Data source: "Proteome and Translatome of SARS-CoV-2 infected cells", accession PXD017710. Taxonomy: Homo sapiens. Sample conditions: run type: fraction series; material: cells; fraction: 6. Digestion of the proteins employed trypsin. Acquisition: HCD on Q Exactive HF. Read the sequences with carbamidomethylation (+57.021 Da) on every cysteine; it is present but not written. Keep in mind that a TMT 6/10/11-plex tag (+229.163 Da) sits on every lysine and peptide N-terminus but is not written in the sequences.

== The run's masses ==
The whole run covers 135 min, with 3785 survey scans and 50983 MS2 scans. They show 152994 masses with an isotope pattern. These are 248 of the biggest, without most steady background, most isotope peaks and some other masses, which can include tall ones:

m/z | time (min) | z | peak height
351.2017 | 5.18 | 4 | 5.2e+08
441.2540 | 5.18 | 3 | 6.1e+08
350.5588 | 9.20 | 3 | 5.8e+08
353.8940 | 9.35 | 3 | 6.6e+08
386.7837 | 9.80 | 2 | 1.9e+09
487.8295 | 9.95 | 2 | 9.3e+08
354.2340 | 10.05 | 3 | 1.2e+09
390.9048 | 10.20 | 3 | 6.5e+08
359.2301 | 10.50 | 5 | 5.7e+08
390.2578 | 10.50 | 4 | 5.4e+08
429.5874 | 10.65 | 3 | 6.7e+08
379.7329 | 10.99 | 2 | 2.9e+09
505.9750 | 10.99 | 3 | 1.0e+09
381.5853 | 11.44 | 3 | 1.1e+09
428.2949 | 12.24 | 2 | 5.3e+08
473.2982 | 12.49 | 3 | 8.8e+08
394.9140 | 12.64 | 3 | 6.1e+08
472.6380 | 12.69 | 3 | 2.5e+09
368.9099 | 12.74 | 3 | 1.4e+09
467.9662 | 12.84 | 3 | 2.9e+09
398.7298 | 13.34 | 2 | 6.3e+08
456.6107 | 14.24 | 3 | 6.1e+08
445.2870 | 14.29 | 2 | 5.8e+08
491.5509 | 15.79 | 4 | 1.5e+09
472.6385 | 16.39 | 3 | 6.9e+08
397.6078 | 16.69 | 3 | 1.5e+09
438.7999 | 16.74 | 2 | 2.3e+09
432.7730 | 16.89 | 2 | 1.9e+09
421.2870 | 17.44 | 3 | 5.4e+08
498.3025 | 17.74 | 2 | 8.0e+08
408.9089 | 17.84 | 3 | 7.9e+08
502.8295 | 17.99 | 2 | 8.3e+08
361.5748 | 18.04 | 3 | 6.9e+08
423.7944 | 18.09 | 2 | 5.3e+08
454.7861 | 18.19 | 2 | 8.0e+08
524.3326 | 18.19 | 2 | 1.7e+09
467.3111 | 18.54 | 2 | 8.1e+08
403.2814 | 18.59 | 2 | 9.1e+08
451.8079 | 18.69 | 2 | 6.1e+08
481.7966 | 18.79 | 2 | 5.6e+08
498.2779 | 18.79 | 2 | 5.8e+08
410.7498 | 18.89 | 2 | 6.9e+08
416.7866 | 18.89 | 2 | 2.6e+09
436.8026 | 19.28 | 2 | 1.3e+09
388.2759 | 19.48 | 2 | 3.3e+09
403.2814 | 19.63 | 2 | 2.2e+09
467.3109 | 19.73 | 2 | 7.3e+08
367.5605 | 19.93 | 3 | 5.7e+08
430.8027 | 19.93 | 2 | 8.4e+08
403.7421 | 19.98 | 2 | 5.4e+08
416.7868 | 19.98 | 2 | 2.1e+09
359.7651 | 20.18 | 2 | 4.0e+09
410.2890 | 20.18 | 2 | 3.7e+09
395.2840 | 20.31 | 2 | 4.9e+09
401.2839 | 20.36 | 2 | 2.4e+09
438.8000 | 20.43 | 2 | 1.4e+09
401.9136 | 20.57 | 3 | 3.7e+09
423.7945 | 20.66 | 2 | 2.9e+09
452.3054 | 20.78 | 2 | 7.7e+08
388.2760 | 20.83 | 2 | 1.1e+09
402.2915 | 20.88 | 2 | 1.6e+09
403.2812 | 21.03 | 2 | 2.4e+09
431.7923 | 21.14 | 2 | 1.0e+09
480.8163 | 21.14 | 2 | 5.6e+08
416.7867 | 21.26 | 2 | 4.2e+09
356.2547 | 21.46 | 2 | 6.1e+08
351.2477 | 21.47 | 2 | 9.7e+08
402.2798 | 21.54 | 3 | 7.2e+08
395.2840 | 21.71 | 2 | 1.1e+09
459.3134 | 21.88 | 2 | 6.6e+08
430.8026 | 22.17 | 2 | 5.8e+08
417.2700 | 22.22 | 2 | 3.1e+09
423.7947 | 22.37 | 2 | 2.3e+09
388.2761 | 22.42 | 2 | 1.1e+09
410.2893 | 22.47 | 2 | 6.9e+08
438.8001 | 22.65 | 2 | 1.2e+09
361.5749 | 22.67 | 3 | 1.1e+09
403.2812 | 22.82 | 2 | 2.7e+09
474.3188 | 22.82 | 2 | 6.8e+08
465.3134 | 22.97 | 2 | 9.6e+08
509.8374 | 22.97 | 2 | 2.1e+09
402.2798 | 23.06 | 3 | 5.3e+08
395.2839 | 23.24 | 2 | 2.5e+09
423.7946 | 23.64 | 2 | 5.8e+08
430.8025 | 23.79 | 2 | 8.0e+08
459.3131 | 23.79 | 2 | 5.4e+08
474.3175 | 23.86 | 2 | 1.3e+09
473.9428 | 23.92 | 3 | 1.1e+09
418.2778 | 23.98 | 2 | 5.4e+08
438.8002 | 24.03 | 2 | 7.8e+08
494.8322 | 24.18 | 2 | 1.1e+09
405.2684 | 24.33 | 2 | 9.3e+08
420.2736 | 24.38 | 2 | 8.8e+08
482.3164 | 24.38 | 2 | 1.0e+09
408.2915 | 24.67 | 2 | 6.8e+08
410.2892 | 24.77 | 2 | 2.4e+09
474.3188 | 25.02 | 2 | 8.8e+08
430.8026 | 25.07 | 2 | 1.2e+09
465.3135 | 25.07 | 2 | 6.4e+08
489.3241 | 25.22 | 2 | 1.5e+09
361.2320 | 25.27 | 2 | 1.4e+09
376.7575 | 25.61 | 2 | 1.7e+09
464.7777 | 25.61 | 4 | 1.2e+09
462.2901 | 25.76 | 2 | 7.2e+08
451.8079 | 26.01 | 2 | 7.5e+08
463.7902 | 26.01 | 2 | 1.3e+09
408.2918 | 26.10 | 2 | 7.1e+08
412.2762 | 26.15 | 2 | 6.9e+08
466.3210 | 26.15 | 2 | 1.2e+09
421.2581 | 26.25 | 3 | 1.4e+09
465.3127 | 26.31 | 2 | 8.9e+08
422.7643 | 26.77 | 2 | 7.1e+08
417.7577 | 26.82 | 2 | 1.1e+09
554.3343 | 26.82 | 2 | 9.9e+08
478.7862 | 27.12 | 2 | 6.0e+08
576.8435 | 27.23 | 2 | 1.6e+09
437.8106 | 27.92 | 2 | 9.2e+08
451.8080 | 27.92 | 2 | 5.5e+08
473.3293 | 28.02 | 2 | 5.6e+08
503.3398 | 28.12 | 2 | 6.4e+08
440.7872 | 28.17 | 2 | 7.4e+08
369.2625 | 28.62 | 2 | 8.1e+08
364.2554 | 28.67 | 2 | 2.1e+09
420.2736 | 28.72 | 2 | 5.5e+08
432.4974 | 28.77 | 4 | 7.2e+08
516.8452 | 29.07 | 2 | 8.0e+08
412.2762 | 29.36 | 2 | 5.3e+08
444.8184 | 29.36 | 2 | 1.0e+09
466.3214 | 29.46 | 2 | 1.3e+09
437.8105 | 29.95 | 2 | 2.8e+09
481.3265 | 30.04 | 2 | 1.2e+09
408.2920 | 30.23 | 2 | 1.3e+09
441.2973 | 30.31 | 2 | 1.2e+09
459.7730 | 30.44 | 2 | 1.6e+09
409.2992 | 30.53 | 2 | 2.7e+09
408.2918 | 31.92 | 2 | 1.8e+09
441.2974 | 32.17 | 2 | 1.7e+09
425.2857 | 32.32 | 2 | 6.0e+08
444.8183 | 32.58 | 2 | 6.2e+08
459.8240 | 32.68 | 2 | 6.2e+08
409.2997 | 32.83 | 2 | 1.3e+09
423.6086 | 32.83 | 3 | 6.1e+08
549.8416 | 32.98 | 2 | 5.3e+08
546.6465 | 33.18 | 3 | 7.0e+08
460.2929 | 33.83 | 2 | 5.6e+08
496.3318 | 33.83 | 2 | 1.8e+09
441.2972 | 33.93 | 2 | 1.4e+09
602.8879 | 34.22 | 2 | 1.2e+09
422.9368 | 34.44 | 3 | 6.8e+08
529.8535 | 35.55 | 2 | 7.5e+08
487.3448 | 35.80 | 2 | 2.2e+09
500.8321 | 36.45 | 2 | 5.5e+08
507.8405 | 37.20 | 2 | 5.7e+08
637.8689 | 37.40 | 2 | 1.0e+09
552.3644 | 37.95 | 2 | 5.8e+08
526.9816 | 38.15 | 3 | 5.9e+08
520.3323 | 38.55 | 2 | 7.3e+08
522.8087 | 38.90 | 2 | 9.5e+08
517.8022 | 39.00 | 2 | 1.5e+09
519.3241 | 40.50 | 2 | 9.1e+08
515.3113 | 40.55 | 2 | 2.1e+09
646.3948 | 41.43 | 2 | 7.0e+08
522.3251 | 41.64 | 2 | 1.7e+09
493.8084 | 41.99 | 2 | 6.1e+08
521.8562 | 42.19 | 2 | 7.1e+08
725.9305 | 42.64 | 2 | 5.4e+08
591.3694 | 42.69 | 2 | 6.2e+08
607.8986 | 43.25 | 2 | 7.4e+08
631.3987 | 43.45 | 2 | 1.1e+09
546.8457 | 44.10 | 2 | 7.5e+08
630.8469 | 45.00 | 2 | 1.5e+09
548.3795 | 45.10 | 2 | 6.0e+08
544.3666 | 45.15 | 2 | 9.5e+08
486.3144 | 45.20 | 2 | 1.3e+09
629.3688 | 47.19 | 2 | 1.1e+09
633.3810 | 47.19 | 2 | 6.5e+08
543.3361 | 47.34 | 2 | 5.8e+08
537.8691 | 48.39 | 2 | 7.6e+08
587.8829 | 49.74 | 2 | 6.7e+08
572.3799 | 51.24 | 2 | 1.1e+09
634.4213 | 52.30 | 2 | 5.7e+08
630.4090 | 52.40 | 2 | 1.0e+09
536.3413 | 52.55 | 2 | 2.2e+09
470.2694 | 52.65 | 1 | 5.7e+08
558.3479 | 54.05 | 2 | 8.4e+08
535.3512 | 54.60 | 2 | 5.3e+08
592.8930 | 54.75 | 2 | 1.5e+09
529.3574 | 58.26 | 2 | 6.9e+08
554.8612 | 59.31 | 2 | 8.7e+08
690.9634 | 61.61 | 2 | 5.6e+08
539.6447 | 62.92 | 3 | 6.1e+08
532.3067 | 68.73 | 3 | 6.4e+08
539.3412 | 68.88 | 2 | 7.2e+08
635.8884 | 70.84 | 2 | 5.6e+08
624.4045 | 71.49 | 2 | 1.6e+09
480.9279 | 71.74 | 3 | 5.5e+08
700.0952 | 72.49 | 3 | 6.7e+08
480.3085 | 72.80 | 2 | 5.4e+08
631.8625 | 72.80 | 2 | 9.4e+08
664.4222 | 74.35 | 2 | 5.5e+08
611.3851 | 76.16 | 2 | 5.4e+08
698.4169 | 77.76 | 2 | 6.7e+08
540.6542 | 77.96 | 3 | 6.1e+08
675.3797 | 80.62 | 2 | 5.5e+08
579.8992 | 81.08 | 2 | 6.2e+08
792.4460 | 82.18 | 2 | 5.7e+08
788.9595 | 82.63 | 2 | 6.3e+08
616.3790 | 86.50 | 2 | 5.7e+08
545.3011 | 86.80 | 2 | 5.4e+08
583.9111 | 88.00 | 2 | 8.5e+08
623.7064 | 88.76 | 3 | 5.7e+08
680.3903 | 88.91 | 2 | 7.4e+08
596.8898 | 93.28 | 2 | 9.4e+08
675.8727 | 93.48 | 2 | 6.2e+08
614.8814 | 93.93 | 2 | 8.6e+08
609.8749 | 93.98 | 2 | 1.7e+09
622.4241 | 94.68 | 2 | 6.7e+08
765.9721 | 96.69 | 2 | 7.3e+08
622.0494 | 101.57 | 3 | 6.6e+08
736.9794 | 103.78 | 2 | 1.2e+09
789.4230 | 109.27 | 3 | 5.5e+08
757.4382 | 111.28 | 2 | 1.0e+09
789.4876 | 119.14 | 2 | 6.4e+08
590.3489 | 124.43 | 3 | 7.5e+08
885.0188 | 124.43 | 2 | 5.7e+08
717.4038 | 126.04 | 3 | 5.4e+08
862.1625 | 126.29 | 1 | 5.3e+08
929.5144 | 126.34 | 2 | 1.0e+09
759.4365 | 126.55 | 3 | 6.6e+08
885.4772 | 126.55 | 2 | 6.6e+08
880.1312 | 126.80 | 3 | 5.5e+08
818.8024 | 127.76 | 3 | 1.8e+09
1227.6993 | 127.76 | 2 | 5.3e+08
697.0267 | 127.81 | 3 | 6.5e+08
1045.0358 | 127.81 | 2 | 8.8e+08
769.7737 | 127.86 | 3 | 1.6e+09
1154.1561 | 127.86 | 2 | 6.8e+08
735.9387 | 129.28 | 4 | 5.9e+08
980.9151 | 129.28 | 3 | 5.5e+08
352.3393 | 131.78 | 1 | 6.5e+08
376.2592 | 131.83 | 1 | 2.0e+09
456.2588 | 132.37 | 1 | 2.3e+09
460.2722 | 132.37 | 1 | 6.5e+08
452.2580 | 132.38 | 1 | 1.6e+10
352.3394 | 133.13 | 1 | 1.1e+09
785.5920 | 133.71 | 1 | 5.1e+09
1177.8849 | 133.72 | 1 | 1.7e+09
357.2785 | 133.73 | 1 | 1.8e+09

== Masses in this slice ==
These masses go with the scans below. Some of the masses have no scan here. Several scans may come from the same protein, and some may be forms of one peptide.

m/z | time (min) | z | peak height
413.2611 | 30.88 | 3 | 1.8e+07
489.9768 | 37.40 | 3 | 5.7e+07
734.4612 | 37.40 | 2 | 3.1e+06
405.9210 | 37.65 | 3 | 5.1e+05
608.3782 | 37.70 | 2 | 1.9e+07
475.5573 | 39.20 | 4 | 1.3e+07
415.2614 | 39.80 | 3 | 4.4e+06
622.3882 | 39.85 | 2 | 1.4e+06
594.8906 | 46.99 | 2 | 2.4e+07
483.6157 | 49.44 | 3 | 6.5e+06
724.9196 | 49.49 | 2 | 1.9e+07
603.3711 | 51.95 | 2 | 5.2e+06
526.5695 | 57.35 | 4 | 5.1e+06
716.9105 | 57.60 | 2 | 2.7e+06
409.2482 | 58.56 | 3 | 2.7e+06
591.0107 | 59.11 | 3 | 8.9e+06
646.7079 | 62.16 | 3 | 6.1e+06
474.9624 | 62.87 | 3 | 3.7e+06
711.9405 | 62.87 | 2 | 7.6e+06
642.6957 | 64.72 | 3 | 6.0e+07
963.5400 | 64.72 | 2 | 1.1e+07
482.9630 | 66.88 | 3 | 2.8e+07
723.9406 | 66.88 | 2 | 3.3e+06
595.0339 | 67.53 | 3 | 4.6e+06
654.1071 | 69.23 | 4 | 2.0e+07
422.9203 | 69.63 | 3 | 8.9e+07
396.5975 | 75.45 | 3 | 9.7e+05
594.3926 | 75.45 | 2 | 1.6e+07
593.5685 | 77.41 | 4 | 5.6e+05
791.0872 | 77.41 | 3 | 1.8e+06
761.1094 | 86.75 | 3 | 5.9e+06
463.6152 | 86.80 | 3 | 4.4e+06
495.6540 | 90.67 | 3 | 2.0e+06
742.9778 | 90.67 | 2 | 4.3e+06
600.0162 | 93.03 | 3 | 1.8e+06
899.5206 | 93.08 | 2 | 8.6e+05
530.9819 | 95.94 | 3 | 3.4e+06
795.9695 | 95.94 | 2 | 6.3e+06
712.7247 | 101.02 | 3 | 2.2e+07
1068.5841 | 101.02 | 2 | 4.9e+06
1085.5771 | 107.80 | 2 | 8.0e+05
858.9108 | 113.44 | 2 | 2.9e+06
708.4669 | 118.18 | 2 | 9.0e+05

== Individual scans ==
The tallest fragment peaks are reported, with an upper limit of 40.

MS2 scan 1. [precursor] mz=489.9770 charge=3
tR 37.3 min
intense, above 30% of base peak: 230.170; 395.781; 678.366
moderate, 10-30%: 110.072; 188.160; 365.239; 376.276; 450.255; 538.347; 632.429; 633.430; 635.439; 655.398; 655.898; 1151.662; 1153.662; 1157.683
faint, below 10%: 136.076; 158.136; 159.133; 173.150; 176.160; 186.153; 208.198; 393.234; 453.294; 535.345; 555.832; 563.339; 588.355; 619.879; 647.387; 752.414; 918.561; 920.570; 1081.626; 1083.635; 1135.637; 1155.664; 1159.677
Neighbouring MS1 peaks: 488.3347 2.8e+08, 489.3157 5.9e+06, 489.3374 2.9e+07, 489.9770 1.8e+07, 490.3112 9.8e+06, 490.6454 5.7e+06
Assignments: 376.276 is y1 +K; 395.781 is y3++ +GK; 453.294 is y4++ +D; 538.347 is y6++ +GL; 393.234 is b1 +Y; 450.255 is b2 +G; 563.339 is b3 +L; 678.366 is b4 +D; 365.239 is a1; 535.345 is a3; 136.076 is imm Y; 230.170 is intact tag
Sequence: YGLDGKK (confidence 98%)

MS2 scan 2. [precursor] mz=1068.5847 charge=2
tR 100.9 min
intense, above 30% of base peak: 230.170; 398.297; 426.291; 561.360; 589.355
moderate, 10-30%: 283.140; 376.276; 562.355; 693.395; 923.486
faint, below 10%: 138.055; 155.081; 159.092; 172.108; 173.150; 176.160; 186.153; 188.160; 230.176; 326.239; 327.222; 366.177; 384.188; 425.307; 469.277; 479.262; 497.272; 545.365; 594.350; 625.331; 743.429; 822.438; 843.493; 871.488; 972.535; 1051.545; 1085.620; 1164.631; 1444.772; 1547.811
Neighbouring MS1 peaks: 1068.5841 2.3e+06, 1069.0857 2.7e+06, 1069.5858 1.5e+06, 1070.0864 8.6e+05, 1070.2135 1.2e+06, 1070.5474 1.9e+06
Assignments: 376.276 is y1 +K; 562.355 is y2 +W; 693.395 is y3 +M; 822.438 is y4 +E; 923.486 is y5 +T; 1051.545 is y6 +Q; 1164.631 is y7 +L; 1547.811 is y11; 327.222 is b1 +P; 426.291 is b2 +V; 589.355 is b3 +Y; 743.429 is b5 +PG; 871.488 is b6 +Q; 972.535 is b7 +T; 1085.620 is b8 +L; 398.297 is a2; 561.360 is a3; 843.493 is a6; 155.081 is int PG; 283.140 is int PGQ; 384.188 is int PGQT; 497.272 is int PGQTL; 625.331 is int PGQTLQ; 159.092 is imm W; 230.170 is intact tag
Sequence: PVYPGQTLQTEMWK (confidence 99%)

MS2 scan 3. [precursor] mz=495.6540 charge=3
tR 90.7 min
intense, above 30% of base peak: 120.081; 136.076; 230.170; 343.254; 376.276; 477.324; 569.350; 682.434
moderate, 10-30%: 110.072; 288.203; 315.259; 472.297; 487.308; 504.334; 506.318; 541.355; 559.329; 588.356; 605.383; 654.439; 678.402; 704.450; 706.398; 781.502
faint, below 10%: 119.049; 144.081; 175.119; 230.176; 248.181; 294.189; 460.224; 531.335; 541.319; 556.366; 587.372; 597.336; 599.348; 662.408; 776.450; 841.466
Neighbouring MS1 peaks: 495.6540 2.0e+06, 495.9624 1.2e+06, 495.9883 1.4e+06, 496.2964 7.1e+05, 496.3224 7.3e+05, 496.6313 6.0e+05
Assignments: 376.276 is y1 +K; 477.324 is y2 +T; 605.383 is y3 +Q; 704.450 is y4 +V; 343.254 is b1 +L; 569.350 is b3 +PE; 682.434 is b4 +I; 781.502 is b5 +V; 587.372 is y3-H2O; 588.356 is y3-NH3; 294.189 is y3-H2O++; 315.259 is a1; 541.355 is a3; 654.439 is a4; 230.170 is intact tag
Sequence: LPEIVVQTK (confidence 99%)

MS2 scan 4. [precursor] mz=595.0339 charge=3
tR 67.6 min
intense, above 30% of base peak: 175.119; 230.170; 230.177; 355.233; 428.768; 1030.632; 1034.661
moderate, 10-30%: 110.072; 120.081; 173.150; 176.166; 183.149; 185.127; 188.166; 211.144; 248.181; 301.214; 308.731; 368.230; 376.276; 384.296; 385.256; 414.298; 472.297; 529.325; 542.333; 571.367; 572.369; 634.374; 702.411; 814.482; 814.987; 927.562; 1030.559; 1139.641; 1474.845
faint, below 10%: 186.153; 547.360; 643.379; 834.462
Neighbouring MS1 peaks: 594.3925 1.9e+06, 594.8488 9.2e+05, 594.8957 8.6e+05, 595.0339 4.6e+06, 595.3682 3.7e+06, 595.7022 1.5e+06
Assignments: 175.119 is y1 +R; 385.256 is y3 +PI; 814.482 is y7; 927.562 is y8 +L; 1139.641 is y10 +PD; 428.768 is b4++; 542.333 is b6++ +LN; 643.379 is b8++ +TT; 368.230 is y3-NH3; 634.374 is b8-H2O++; 230.170 is intact tag
Sequence: GKPDLNTTLPIR (confidence 99%)

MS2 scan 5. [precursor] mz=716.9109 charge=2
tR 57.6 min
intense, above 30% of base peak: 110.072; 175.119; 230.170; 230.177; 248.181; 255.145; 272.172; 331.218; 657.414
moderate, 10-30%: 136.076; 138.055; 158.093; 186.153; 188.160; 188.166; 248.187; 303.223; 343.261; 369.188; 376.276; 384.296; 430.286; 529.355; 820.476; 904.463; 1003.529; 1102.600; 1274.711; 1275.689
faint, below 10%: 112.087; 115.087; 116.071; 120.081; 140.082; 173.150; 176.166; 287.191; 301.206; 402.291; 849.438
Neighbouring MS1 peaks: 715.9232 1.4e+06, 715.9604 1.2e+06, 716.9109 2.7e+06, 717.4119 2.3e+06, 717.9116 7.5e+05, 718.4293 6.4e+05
Assignments: 175.119 is y1 +R; 272.172 is y2 +P; 904.463 is y7; 1003.529 is y8 +V; 1102.600 is y9 +V; 331.218 is b1 +T; 430.286 is b2 +V; 529.355 is b3 +V; 657.414 is b4 +Q; 820.476 is b5 +Y; 158.093 is y1-NH3; 255.145 is y2-NH3; 369.188 is y3-NH3; 303.223 is a1; 402.291 is a2; 112.087 is imm R-NH3; 136.076 is imm Y; 230.170 is intact tag
Sequence: TVVQYLNNPR (confidence 99%)

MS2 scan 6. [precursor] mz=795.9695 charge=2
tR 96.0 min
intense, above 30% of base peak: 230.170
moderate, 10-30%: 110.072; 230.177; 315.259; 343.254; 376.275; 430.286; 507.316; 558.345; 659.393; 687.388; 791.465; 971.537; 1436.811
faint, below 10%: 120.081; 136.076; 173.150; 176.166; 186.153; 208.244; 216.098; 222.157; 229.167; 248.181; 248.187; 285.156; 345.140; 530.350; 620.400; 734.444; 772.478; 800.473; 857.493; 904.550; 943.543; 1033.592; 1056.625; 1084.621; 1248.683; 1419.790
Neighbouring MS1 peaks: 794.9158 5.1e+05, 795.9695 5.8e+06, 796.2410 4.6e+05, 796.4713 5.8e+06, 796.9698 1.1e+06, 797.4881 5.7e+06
Assignments: 376.275 is y1 +K; 507.316 is y2 +M; 620.400 is y3 +L; 734.444 is y4 +N; 791.465 is y5 +G; 904.550 is y6 +I; 1033.592 is y7 +E; 1248.683 is y9 +SQ; 343.254 is b1 +I; 430.286 is b2 +S; 558.345 is b3 +Q; 687.388 is b4 +E; 800.473 is b5 +I; 857.493 is b6 +G; 971.537 is b7 +N; 1084.621 is b8 +L; 315.259 is a1; 530.350 is a3; 659.393 is a4; 772.478 is a5; 943.543 is a7; 1056.625 is a8; 216.098 is int SQ; 285.156 is int IGN; 345.140 is int SQE; 230.170 is intact tag
Sequence: ISQEIGNLMK (confidence 99%)

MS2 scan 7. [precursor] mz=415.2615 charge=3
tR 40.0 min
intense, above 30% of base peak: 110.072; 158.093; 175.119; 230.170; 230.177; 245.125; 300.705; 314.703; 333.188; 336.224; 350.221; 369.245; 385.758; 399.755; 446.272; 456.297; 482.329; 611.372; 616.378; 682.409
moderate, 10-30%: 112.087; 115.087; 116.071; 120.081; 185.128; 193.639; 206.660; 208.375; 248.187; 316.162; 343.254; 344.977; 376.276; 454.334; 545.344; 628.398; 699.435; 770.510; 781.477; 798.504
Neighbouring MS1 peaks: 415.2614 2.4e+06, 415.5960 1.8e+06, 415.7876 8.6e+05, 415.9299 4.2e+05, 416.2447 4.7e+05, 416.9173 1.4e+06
Assignments: 175.119 is y1 +R; 333.188 is y3 +AS; 446.272 is y4 +L; 545.344 is y5 +V; 616.378 is y6 +A; 193.639 is b1++ +R; 628.398 is b3 +LE; 314.703 is b3++; 699.435 is b4 +A; 350.221 is b4++; 798.504 is b5 +V; 399.755 is b5++; 456.297 is b6++ +L; 158.093 is y1-NH3; 245.125 is y2-NH3; 316.162 is y3-NH3; 482.329 is b2-NH3; 611.372 is b3-NH3; 682.409 is b4-NH3; 781.477 is b5-NH3; 770.510 is a5; 185.128 is int LA; 112.087 is imm R-NH3; 230.170 is intact tag
Sequence: RLEAVLASR (confidence 99%)

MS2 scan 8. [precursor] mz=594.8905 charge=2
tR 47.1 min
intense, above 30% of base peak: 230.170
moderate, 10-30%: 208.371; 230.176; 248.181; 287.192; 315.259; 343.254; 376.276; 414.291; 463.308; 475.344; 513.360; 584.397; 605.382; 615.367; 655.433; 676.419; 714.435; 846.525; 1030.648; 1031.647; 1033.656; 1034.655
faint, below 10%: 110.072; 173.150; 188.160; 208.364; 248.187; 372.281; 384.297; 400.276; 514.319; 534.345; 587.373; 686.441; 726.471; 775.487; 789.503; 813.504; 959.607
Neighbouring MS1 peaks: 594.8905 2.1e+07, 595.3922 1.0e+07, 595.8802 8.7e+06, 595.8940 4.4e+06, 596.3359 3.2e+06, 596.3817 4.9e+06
Assignments: 376.276 is y1 +K; 475.344 is y2 +V; 789.503 is y5 +NTV; 287.192 is b1 +G; 400.276 is b2 +I; 514.319 is b3 +N; 615.367 is b4 +T; 714.435 is b5 +V; 813.504 is b6 +V; 372.281 is a2; 587.373 is a4; 686.441 is a5; 230.170 is intact tag
Sequence: GINTVVK (confidence 90%)
Likely co-fragmented peptide: IAVAAASK/2 at m/z 594.89, with 414.291 is b2; 463.308 is y2; 513.360 is b3; 534.345 is y3; 584.397 is b4; 605.382 is y4; 655.433 is b5; 676.419 is y5; 726.471 is b6; 775.487 is y6; 846.525 is y7

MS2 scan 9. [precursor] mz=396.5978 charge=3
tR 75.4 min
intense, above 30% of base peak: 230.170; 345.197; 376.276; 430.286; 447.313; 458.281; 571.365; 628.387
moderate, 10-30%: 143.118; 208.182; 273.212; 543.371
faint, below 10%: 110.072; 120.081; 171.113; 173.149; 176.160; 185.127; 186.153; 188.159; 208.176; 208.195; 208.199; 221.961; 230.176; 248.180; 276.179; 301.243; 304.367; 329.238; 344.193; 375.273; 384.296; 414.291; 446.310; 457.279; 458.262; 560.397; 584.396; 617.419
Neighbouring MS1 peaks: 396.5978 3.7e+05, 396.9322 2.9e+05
Assignments: 376.276 is y1 +K; 447.313 is y2 +A; 560.397 is y3 +I; 617.419 is y4 +G; 345.197 is b1 +D; 458.281 is b2 +L; 571.365 is b3 +I; 628.387 is b4 +G; 430.286 is a2; 543.371 is a3; 143.118 is int IG-CO; 171.113 is int IG; 185.127 is int IA; 230.170 is intact tag
Sequence: DLIGIAK (confidence 99%)

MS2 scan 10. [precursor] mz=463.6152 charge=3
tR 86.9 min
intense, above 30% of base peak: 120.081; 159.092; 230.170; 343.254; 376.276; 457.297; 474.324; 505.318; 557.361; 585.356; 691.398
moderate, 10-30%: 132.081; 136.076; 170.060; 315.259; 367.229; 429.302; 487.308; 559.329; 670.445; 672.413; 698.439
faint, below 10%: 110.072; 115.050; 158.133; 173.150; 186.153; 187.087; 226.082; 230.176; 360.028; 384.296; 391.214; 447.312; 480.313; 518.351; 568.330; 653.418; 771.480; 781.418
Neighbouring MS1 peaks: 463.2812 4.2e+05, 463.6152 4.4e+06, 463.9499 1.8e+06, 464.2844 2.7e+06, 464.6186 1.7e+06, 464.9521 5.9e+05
Assignments: 376.276 is y1 +K; 505.318 is y2 +E; 691.398 is y3 +W; 343.254 is b1 +L; 457.297 is b2 +N; 585.356 is b3 +Q; 698.439 is b4 +L; 487.308 is y2-H2O; 568.330 is b3-NH3; 315.259 is a1; 429.302 is a2; 557.361 is a3; 670.445 is a4; 159.092 is imm W; 230.170 is intact tag
Sequence: LNQLWEK (confidence 99%)

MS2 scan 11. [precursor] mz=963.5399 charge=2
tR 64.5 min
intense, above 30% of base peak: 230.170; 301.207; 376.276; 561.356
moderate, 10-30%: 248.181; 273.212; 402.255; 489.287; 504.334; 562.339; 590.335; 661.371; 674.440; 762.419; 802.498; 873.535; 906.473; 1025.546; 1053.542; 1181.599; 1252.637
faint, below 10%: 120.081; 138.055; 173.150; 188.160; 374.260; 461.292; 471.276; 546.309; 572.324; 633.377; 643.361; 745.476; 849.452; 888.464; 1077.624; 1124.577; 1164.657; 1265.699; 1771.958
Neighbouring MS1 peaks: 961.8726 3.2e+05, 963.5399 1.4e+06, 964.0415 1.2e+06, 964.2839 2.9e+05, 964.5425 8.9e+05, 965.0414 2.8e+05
Assignments: 376.276 is y1 +K; 504.334 is y2 +Q; 561.356 is y3 +G; 674.440 is y4 +I; 745.476 is y5 +A; 802.498 is y6 +G; 873.535 is y7 +A; 1077.624 is y9 +GF; 1164.657 is y10 +S; 1265.699 is y11 +T; 301.207 is b1 +A; 402.255 is b2 +T; 489.287 is b3 +S; 590.335 is b4 +T; 661.371 is b5 +A; 762.419 is b6 +T; 849.452 is b7 +S; 906.473 is b8 +G; 1053.542 is b9 +F; 1124.577 is b10 +A; 1181.599 is b11 +G; 1252.637 is b12 +A; 471.276 is b3-H2O; 572.324 is b4-H2O; 643.361 is b5-H2O; 888.464 is b8-H2O; 273.212 is a1; 374.260 is a2; 461.292 is a3; 562.339 is a4; 633.377 is a5; 1025.546 is a9; 120.081 is imm F; 230.170 is intact tag
Sequence: ATSTATSGFAGAIGQK (confidence 99%)

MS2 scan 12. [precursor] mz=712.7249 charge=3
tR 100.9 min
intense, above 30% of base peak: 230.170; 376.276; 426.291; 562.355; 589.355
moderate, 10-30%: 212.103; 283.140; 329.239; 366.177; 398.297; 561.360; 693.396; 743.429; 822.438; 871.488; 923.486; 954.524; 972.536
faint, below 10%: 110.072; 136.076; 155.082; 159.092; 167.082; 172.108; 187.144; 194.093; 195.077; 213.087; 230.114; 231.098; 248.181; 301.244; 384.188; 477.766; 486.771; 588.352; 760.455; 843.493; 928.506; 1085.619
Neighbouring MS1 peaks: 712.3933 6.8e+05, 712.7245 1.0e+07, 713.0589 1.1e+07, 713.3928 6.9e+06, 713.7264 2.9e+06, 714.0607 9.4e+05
Same neutral mass as scan 2, in a different charge state and at about the same time. Shared peaks include that scan's b6, b7, b8, y1, y2, y3, y4 and y5.
Assignments: 376.276 is y1 +K; 562.355 is y2 +W; 693.396 is y3 +M; 822.438 is y4 +E; 923.486 is y5 +T; 426.291 is b2 +PV; 589.355 is b3 +Y; 743.429 is b5 +PG; 871.488 is b6 +Q; 972.536 is b7 +T; 1085.619 is b8 +L; 954.524 is b7-H2O; 398.297 is a2; 561.360 is a3; 843.493 is a6; 155.082 is int PG; 212.103 is int QT-H2O; 213.087 is int TE-H2O; 230.114 is int QT; 231.098 is int TE; 283.140 is int PGQ; 384.188 is int PGQT; 136.076 is imm Y; 159.092 is imm W; 230.170 is intact tag
Sequence: PVYPGQTLQTEMWK (confidence 99%)

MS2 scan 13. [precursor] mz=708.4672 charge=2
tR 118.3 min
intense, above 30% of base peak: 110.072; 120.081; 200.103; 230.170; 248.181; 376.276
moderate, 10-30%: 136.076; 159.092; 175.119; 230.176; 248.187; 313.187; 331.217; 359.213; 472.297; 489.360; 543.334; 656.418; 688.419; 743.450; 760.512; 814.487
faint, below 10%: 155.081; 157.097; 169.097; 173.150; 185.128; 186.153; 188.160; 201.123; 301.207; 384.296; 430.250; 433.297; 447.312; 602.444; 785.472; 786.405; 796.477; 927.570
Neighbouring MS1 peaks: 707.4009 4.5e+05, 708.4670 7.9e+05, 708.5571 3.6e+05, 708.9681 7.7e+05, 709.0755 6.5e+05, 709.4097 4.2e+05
Assignments: 376.276 is y1 +K; 489.360 is y2 +L; 602.444 is y3 +L; 760.512 is y5 +SA; 359.213 is b1 +E; 472.297 is b2 +L; 543.334 is b3 +A; 656.418 is b4 +L; 743.450 is b5 +S; 814.487 is b6 +A; 927.570 is b7 +L; 796.477 is b6-H2O; 331.217 is a1; 230.170 is intact tag
Sequence: ELALSALLK (confidence 99%)

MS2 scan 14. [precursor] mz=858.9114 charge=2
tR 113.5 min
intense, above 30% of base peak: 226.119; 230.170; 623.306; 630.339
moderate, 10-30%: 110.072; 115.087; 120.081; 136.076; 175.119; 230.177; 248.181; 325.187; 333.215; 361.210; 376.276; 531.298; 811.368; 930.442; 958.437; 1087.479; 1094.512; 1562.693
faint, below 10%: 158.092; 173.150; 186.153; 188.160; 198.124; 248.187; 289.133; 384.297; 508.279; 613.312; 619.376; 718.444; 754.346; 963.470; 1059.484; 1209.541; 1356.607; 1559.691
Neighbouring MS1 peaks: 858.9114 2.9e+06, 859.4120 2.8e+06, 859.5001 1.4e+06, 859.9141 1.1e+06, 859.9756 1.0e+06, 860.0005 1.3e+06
Assignments: 175.119 is y1 +R; 630.339 is y5; 963.470 is y8 +GFE; 1094.512 is y9 +M; 1209.541 is y10 +D; 1356.607 is y11 +F; 361.210 is b1 +M; 508.279 is b2 +F; 623.306 is b3 +D; 754.346 is b4 +M; 811.368 is b5 +G; 958.437 is b6 +F; 1087.479 is b7 +E; 158.092 is y1-NH3; 289.133 is y2-NH3; 613.312 is y5-NH3; 333.215 is a1; 930.442 is a6; 1059.484 is a7; 198.124 is int PQ-CO; 226.119 is int PQ; 325.187 is int PQV; 120.081 is imm F; 230.170 is intact tag
Sequence: MFDMGFEPQVMR (confidence 99%)

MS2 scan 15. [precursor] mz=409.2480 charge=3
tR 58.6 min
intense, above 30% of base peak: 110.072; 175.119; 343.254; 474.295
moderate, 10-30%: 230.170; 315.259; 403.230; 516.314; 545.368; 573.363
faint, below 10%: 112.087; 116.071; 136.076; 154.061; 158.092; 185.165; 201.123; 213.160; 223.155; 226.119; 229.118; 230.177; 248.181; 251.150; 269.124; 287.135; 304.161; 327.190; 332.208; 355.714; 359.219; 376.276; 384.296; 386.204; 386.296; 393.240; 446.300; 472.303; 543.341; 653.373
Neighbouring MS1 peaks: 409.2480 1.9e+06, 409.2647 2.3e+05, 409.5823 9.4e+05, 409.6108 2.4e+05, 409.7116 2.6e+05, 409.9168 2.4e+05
Assignments: 175.119 is y1 +R; 304.161 is y2 +E; 403.230 is y3 +V; 516.314 is y4 +L; 653.373 is y5 +H; 327.190 is y5++; 343.254 is b1 +L; 474.295 is b2 +M; 573.363 is b3 +V; 355.714 is b4++ +H; 158.092 is y1-NH3; 287.135 is y2-NH3; 386.204 is y3-NH3; 315.259 is a1; 446.300 is a2; 545.368 is a3; 185.165 is int LV-CO; 201.123 is int VE-CO; 213.160 is int LV; 223.155 is int HL-CO; 229.118 is int VE; 251.150 is int HL; 110.072 is imm H; 112.087 is imm R-NH3; 230.170 is intact tag
Sequence: LMVHLVER (confidence 99%)

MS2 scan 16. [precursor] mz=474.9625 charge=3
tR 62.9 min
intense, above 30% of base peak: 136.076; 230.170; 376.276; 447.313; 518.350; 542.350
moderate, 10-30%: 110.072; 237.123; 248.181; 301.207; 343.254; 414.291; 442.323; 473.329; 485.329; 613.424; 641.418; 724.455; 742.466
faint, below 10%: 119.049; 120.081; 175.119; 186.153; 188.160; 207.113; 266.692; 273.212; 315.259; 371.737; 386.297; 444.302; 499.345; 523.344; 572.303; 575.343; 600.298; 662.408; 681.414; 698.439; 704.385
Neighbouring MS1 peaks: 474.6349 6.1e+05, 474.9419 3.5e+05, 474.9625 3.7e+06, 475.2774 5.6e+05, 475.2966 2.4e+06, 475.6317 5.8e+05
Assignments: 376.276 is y1 +K; 447.313 is y2 +A; 518.350 is y3 +A; 681.414 is y4 +Y; 301.207 is b1 +A; 414.291 is b2 +L; 485.329 is b3 +A; 542.350 is b4 +G; 641.418 is b5 +V; 742.466 is b6 +T; 724.455 is b6-H2O; 273.212 is a1; 386.297 is a2; 613.424 is a5; 136.076 is imm Y; 230.170 is intact tag
Sequence: ALAGVTYAAK (confidence 99%)

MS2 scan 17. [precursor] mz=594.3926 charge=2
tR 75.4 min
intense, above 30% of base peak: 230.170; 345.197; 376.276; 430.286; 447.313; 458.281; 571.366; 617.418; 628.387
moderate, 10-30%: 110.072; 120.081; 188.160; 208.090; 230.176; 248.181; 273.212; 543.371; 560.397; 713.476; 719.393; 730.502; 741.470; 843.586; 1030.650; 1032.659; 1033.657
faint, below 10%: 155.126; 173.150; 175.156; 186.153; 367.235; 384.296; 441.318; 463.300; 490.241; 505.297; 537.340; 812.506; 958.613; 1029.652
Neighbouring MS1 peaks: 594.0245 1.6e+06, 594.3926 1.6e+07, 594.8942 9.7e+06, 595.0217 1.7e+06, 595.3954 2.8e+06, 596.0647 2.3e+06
The same neutral mass as scan 9, at another charge and at about the same time. The peaks in common include that scan's b1, b2, b3, b4, y1, y2, y3 and y4.
Assignments: 376.276 is y1 +K; 447.313 is y2 +A; 560.397 is y3 +I; 617.418 is y4 +G; 730.502 is y5 +I; 843.586 is y6 +L; 345.197 is b1 +D; 458.281 is b2 +L; 571.366 is b3 +I; 628.387 is b4 +G; 741.470 is b5 +I; 812.506 is b6 +A; 713.476 is y5-NH3; 430.286 is a2; 543.371 is a3; 230.170 is intact tag
Sequence: DLIGIAK (confidence 99%)

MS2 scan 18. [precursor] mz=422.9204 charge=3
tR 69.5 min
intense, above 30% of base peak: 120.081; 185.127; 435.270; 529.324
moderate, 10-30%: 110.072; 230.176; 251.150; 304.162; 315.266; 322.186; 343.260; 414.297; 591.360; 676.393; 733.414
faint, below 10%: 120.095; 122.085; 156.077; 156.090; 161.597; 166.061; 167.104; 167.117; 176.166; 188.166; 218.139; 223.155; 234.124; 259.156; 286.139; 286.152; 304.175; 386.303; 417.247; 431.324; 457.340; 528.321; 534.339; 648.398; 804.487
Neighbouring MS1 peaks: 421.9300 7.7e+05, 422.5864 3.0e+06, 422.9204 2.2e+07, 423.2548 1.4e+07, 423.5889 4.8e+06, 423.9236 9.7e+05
Assignments: 534.339 is y3 +SAK; 591.360 is y4 +G; 529.324 is b3 +ELG; 676.393 is b4 +F; 733.414 is b5 +G; 648.398 is a4; 417.247 is p-NH3+++; 120.081 is imm F
Sequence: ELGFGSAK (confidence 65%)

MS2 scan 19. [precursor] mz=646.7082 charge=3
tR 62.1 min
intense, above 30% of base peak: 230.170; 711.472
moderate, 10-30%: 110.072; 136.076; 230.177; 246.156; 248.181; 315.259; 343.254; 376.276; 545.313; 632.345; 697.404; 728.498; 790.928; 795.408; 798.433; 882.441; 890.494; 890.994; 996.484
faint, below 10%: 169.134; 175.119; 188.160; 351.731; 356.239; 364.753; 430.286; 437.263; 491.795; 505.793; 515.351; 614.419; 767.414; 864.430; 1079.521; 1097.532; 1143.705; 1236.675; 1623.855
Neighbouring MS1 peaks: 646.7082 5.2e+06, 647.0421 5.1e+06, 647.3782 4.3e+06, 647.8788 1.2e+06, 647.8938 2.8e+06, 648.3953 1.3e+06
Assignments: 376.276 is y1 +K; 728.498 is y4 +PVR; 364.753 is y4++; 1143.705 is y8; 697.404 is y10++ +SY; 798.433 is y12++ +SD; 343.254 is b1 +L; 430.286 is b2 +S; 545.313 is b3 +D; 632.345 is b4 +S; 795.408 is b5 +Y; 882.441 is b6 +S; 996.484 is b7 +N; 1097.532 is b8 +T; 515.351 is y2-NH3; 614.419 is y3-NH3; 711.472 is y4-NH3; 356.239 is y4-NH3++; 864.430 is b6-H2O; 1079.521 is b8-H2O; 315.259 is a1; 767.414 is a5; 136.076 is imm Y; 230.170 is intact tag
Sequence: LSDSYSNTLPVRK (confidence 99%)

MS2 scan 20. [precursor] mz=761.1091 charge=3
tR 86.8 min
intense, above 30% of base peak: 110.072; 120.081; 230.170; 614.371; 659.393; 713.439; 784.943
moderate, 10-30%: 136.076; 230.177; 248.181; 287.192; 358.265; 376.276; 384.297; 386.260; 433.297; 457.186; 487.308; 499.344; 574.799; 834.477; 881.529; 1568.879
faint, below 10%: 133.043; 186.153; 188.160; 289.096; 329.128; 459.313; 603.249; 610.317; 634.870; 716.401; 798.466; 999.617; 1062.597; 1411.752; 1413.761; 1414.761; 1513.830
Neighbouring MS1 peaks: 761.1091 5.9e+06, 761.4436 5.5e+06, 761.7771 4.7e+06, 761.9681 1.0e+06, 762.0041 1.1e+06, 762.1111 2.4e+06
Assignments: 376.276 is y1 +K; 433.297 is y2 +G; 659.393 is y4 +PE; 999.617 is y7 +AIR; 1568.879 is y12; 784.943 is y12++; 834.477 is y13++ +V; 287.192 is b1 +G; 386.260 is b2 +V; 499.344 is b3 +L; 614.371 is b4 +D; 713.439 is b5 +V; 881.529 is b7 +PA; 798.466 is y5-NH3; 358.265 is a2; 289.096 is int CQ; 329.128 is int PAC; 457.186 is int PACQ; 133.043 is imm C(cam); 230.170 is intact tag
Sequence: GVLDVPACQIAIRPEGK (confidence 99%)

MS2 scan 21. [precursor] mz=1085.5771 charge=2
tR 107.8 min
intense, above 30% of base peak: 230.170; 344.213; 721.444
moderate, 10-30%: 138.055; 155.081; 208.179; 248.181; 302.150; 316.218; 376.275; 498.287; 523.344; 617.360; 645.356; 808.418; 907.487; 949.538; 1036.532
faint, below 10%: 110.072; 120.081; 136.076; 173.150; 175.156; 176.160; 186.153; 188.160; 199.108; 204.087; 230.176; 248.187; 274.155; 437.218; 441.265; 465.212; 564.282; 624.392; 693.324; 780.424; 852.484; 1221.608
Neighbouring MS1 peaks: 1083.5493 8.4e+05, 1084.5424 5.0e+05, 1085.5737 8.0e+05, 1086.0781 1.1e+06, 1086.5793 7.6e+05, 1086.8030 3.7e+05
Assignments: 376.275 is y1 +K; 523.344 is y2 +F; 624.392 is y3 +T; 721.444 is y4 +P; 852.484 is y5 +M; 949.538 is y6 +P; 344.213 is b1 +N; 441.265 is b2 +P; 498.287 is b3 +G; 645.356 is b4 +F; 808.418 is b5 +Y; 907.487 is b6 +V; 1036.532 is b7 +E; 1221.608 is b9 +AN; 316.218 is a1; 617.360 is a4; 780.424 is a5; 155.081 is int PG; 199.108 is int PT; 302.150 is int PGF; 465.212 is int PGFY; 564.282 is int PGFYV; 693.324 is int PGFYVE; 120.081 is imm F; 136.076 is imm Y; 230.170 is intact tag
Sequence: NPGFYVEANPMPTFK (confidence 99%)

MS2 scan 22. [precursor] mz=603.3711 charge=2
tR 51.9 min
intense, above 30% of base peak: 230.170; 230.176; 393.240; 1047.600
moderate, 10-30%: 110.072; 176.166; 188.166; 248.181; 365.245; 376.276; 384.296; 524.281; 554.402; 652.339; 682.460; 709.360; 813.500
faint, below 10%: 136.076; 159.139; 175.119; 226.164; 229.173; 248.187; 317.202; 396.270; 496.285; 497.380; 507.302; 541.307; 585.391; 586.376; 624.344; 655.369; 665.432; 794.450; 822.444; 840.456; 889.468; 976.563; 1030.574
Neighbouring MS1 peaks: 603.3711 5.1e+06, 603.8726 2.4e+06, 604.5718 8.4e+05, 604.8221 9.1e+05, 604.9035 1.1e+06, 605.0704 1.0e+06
Assignments: no assignments
Sequence: no peptide assigned

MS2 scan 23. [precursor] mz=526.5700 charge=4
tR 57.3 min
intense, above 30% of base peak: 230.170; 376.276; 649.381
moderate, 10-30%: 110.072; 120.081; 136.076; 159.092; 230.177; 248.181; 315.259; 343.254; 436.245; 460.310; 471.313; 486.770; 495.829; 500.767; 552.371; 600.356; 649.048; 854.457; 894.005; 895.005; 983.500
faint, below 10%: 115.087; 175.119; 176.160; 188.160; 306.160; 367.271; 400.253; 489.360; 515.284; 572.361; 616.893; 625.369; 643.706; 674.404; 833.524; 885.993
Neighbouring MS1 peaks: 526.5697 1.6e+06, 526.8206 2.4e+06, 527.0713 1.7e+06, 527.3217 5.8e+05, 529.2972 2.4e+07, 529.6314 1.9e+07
Assignments: 376.276 is y1 +K; 367.271 is y2++ +K; 460.310 is y3++ +W; 495.829 is y4++ +A; 552.371 is y5++ +L; 616.893 is y6++ +E; 674.404 is y7++ +D; 343.254 is b1 +I; 471.313 is b2 +Q; 600.356 is b3 +E; 436.245 is b5++ +RD; 500.767 is b6++ +E; 854.457 is b5-NH3; 983.500 is b6-NH3; 315.259 is a1; 572.361 is a3; 159.092 is imm W; 230.170 is intact tag
Sequence: IQERDELAWKK (confidence 99%)

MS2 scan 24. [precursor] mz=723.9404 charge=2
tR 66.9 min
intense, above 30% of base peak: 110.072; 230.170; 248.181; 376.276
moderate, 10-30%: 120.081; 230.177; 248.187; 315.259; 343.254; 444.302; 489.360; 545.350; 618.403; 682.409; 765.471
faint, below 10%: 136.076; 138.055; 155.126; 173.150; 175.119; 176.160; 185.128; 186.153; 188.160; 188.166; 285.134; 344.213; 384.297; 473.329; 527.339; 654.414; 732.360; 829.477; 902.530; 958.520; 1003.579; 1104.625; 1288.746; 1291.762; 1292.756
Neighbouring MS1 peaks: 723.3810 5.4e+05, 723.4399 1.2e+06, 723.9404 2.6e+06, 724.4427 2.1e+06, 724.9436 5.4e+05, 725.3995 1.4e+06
Assignments: 376.276 is y1 +K; 489.360 is y2 +L; 618.403 is y3 +E; 765.471 is y4 +F; 902.530 is y5 +H; 1003.579 is y6 +T; 1104.625 is y7 +T; 343.254 is b1 +I; 444.302 is b2 +T; 545.350 is b3 +T; 682.409 is b4 +H; 829.477 is b5 +F; 958.520 is b6 +E; 527.339 is b3-H2O; 315.259 is a1; 654.414 is a4; 285.134 is int HF; 110.072 is imm H; 120.081 is imm F; 230.170 is intact tag
Sequence: ITTHFELK (confidence 99%)

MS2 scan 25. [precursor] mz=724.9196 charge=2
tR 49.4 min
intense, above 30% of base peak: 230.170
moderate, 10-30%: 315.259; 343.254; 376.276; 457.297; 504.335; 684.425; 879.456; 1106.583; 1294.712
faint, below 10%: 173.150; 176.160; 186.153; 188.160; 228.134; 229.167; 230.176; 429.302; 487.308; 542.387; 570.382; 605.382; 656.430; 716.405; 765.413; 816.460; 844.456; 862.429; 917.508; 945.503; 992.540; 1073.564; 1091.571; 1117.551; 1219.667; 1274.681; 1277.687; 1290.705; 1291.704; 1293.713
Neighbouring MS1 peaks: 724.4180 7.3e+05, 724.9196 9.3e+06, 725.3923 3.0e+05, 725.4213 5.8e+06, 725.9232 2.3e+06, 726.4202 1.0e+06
Assignments: 376.276 is y1 +K; 504.335 is y2 +Q; 605.382 is y3 +T; 765.413 is y4 +C; 879.456 is y5 +N; 992.540 is y6 +L; 1106.583 is y7 +N; 343.254 is b1 +I; 457.297 is b2 +N; 570.382 is b3 +L; 684.425 is b4 +N; 844.456 is b5 +C; 945.503 is b6 +T; 1073.564 is b7 +Q; 487.308 is y2-NH3; 862.429 is y5-NH3; 315.259 is a1; 429.302 is a2; 542.387 is a3; 656.430 is a4; 816.460 is a5; 917.508 is a6; 716.405 is p-NH3++; 228.134 is int NL; 230.170 is intact tag
Sequence: INLNCTQK (confidence 99%)

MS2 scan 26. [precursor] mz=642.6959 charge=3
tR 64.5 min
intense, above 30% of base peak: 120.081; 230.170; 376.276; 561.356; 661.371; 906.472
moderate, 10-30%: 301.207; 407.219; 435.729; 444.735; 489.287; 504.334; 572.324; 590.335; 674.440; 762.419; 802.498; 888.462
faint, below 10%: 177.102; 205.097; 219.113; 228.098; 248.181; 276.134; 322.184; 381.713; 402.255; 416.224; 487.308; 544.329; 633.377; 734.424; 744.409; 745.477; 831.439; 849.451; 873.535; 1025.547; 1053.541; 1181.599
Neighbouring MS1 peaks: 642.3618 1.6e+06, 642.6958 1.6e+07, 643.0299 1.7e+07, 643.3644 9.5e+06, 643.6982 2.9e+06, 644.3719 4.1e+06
The same neutral mass as scan 11, at another charge and at about the same time. Recurring here: that scan's b11, y1, y2, y3, y4, y5, y6 and y7.
Assignments: 376.276 is y1 +K; 504.334 is y2 +Q; 561.356 is y3 +G; 674.440 is y4 +I; 745.477 is y5 +A; 802.498 is y6 +G; 873.535 is y7 +A; 301.207 is b1 +A; 402.255 is b2 +T; 489.287 is b3 +S; 590.335 is b4 +T; 661.371 is b5 +A; 762.419 is b6 +T; 849.451 is b7 +S; 906.472 is b8 +G; 1053.541 is b9 +F; 1181.599 is b11 +AG; 487.308 is y2-NH3; 544.329 is y3-NH3; 572.324 is b4-H2O; 744.409 is b6-H2O; 831.439 is b7-H2O; 888.462 is b8-H2O; 633.377 is a5; 734.424 is a6; 1025.547 is a9; 177.102 is int GF-CO; 205.097 is int GF; 219.113 is int FA; 276.134 is int GFA; 120.081 is imm F; 230.170 is intact tag
Sequence: ATSTATSGFAGAIGQK (confidence 99%)

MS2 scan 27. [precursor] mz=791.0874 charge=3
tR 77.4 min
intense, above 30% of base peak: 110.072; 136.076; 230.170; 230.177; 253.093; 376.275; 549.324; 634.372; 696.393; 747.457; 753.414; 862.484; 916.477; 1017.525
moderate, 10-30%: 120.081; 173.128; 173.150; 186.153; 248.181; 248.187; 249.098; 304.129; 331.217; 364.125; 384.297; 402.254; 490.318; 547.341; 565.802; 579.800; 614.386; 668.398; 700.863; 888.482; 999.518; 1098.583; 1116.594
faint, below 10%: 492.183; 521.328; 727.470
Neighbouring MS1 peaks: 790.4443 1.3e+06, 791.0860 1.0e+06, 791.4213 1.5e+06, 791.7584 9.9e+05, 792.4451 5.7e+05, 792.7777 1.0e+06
Assignments: 376.275 is y1 +K; 490.318 is y2 +N; 547.341 is y3 +G; 634.372 is y4 +S; 747.457 is y5 +I; 862.484 is y6 +D; 331.217 is b1 +T; 402.254 is b2 +A; 549.324 is b3 +F; 696.393 is b4 +F; 753.414 is b5 +G; 916.477 is b6 +Y; 1017.525 is b7 +T; 1116.594 is b8 +V; 999.518 is b7-H2O; 1098.583 is b8-H2O; 521.328 is a3; 668.398 is a4; 888.482 is a6; 253.093 is int HD; 110.072 is imm H; 120.081 is imm F; 136.076 is imm Y; 230.170 is intact tag
Sequence: TAFFGYTVQQHDISGNK (confidence 99%)

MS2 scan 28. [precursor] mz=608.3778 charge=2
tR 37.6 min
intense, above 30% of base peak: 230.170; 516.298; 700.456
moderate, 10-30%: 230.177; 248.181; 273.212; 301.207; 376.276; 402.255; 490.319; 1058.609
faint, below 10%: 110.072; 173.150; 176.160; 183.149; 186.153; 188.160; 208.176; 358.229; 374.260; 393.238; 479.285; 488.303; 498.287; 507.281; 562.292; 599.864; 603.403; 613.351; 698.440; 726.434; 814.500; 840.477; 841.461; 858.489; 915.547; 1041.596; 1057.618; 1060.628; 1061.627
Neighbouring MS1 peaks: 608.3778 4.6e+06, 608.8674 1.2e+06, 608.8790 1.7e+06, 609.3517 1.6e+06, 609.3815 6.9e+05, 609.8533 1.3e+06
Assignments: 376.276 is y1 +K; 490.319 is y2 +N; 603.403 is y3 +L; 700.456 is y4 +P; 814.500 is y5 +N; 915.547 is y6 +T; 301.207 is b1 +A; 402.255 is b2 +T; 516.298 is b3 +N; 613.351 is b4 +P; 726.434 is b5 +L; 840.477 is b6 +N; 498.287 is b3-H2O; 273.212 is a1; 374.260 is a2; 488.303 is a3; 698.440 is a5; 599.864 is p-NH3++; 230.170 is intact tag
Sequence: ATNPLNK (confidence 99%)

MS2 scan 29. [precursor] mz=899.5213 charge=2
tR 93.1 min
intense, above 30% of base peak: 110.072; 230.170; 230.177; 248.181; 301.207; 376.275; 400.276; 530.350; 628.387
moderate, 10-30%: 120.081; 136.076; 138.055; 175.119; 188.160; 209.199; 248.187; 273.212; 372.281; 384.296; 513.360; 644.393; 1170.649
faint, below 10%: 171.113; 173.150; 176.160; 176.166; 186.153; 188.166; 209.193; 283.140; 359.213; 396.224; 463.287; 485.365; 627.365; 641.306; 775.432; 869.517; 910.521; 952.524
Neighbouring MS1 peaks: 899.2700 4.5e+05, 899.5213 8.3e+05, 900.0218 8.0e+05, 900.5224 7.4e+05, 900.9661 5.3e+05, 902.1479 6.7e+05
Assignments: 376.275 is y1 +K; 530.350 is y3 +PG; 644.393 is y4 +N; 775.432 is y5 +M; 1170.649 is y9; 301.207 is b1 +A; 400.276 is b2 +V; 513.360 is b3 +L; 628.387 is b4 +D; 910.521 is b7 +PQG; 627.365 is y4-NH3; 273.212 is a1; 372.281 is a2; 485.365 is a3; 171.113 is int GL; 283.140 is int PQG; 396.224 is int PQGL; 641.306 is int PQGLMN; 230.170 is intact tag
Sequence: AVLDPQGLMNPGK (confidence 99%)

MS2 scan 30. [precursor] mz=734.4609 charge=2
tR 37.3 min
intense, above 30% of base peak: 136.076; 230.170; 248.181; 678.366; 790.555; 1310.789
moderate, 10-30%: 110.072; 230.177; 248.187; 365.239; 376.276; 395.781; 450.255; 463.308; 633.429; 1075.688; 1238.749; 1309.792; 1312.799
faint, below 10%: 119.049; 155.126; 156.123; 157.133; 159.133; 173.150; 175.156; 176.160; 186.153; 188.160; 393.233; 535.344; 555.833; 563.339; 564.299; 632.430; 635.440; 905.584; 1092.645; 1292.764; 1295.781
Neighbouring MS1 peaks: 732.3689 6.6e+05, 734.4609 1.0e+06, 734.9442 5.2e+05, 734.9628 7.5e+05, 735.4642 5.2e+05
Same neutral mass as scan 1, in a different charge state and at about the same time. The peaks in common include scan 1's b1, b2, b3, b4 and y1.
Assignments: 376.276 is y1 +K; 790.555 is y3 +GK; 905.584 is y4 +D; 1075.688 is y6 +GL; 393.233 is b1 +Y; 450.255 is b2 +G; 563.339 is b3 +L; 678.366 is b4 +D; 1092.645 is b6 +GK; 365.239 is a1; 535.344 is a3; 136.076 is imm Y; 230.170 is intact tag
Sequence: YGLDGKK (confidence 95%)

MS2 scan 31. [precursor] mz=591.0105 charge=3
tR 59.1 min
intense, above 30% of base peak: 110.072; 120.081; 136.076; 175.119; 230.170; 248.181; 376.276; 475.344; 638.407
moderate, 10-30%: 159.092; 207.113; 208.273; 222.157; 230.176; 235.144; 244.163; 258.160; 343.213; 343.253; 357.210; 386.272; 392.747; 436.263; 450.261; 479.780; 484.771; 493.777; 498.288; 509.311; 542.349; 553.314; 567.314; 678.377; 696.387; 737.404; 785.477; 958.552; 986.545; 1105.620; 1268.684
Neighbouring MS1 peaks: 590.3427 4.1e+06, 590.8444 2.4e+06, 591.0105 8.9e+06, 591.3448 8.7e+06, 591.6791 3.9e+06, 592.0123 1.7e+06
Assignments: 376.276 is y1 +K; 475.344 is y2 +V; 638.407 is y3 +Y; 785.477 is y4 +F; 386.272 is b1 +R; 258.160 is b2++ +E; 357.210 is b4++ +PT; 450.261 is b6++ +VS; 986.545 is b7 +S; 493.777 is b7++; 567.314 is b8++ +F; 498.288 is b2-NH3; 696.387 is b4-NH3; 484.771 is b7-H2O++; 958.552 is a7; 120.081 is imm F; 136.076 is imm Y; 230.170 is intact tag
Sequence: REPTVSSFYVK (confidence 99%)

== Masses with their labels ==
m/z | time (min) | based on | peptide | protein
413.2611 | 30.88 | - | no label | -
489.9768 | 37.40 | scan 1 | YGLDGKK | LRPAP1
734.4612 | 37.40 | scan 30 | YGLDGKK | LRPAP1
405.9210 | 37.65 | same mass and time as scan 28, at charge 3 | ATNPLNK | GGA1
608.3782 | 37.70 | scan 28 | ATNPLNK | GGA1
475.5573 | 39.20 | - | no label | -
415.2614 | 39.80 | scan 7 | RLEAVLASR | NOC4L
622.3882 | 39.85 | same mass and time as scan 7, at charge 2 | RLEAVLASR | NOC4L
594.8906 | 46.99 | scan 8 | GINTVVK | LRP2
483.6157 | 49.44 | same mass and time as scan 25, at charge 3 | INLNCTQK | NIF3L1
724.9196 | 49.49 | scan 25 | INLNCTQK | NIF3L1
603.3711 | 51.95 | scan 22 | no label | -
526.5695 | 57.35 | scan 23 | IQERDELAWKK | LRPAP1
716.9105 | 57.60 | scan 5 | TVVQYLNNPR | LRP2
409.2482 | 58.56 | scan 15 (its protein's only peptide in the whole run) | LMVHLVER | STK25 (rests on one peptide)
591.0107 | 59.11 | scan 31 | REPTVSSFYVK | NOC4L
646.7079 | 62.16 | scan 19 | LSDSYSNTLPVRK | BAIAP2
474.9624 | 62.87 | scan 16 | ALAGVTYAAK | BAIAP2
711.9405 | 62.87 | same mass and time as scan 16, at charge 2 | ALAGVTYAAK | BAIAP2
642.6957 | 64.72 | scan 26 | ATSTATSGFAGAIGQK | HSD17B4
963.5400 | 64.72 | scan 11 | ATSTATSGFAGAIGQK | HSD17B4
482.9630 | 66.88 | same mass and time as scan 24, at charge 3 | ITTHFELK | AK3
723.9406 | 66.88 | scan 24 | ITTHFELK | AK3
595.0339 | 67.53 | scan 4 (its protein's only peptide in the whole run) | GKPDLNTTLPIR | MBD2 (rests on one peptide)
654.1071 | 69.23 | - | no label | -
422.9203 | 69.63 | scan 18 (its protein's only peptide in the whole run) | ELGFGSAK (uncertain) | LOXL2, if the peptide is right (rests on one peptide)
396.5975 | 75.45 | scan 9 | DLIGIAK | DDX46
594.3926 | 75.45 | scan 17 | DLIGIAK | DDX46
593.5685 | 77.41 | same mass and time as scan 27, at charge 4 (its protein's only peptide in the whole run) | TAFFGYTVQQHDISGNK | ITGA11 (rests on one peptide)
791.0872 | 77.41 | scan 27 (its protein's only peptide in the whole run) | TAFFGYTVQQHDISGNK | ITGA11 (rests on one peptide)
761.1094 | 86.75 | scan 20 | GVLDVPACQIAIRPEGK | PLCG1
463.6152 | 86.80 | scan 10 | LNQLWEK | LRPAP1
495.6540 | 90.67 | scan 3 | LPEIVVQTK | LDHD
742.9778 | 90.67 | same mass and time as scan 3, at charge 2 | LPEIVVQTK | LDHD
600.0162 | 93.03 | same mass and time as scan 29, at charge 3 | AVLDPQGLMNPGK | LDHD
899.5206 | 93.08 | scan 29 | AVLDPQGLMNPGK | LDHD
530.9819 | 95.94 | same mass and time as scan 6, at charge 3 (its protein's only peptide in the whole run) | ISQEIGNLMK | P3H1 (rests on one peptide)
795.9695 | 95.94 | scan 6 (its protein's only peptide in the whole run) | ISQEIGNLMK | P3H1 (rests on one peptide)
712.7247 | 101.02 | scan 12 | PVYPGQTLQTEMWK | HSD17B4
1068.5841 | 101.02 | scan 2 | PVYPGQTLQTEMWK | HSD17B4
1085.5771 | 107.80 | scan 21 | NPGFYVEANPMPTFK | PLCG1
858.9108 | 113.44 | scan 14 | MFDMGFEPQVMR | DDX46
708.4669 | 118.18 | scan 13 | ELALSALLK | NOC4L

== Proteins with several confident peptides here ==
- Scans 1, 10, 23 and 30: 3 peptides of Alpha-2-macroglobulin receptor-associated protein (LRPAP1, P30533). These scans cover residues 59-65, 85-95 and 122-128 of its 357 residues.
- Scans 2, 11, 12 and 26: 2 peptides of Peroxisomal multifunctional enzyme type 2 (HSD17B4, P51659). These scans cover residues 316-331 and 566-579 of its 736 residues.
- Scans 3 and 29: 2 peptides of Probable D-lactate dehydrogenase, mitochondrial (LDHD, Q86WU2). These scans cover residues 398-406 and 493-505 of its 507 residues.
- Scans 5 and 8: 2 peptides of Low-density lipoprotein receptor-related protein 2 (LRP2, P98164). These scans cover residues 820-829 and 2639-2645 of its 4655 residues.
- Scans 7, 13 and 31: 3 peptides of Nucleolar complex protein 4 homolog (NOC4L, Q9BVI4). These scans cover residues 17-25, 116-124 and 222-232 of its 516 residues.
- Scans 9, 14 and 17: 2 peptides of Probable ATP-dependent RNA helicase DDX46 (DDX46, Q7L014). These scans cover residues 411-417 and 534-545 of its 1031 residues.
- Scans 16 and 19: 2 peptides of BAR/IMD domain-containing adapter protein 2 (BAIAP2, Q9UQB8). These scans cover residues 41-50 and 333-345 of its 552 residues.
- Scans 20 and 21: 2 peptides of 1-phosphatidylinositol 4,5-bisphosphate phosphodiesterase gamma-1 (PLCG1, P19174). These scans cover residues 779-793 and 874-890 of its 1290 residues.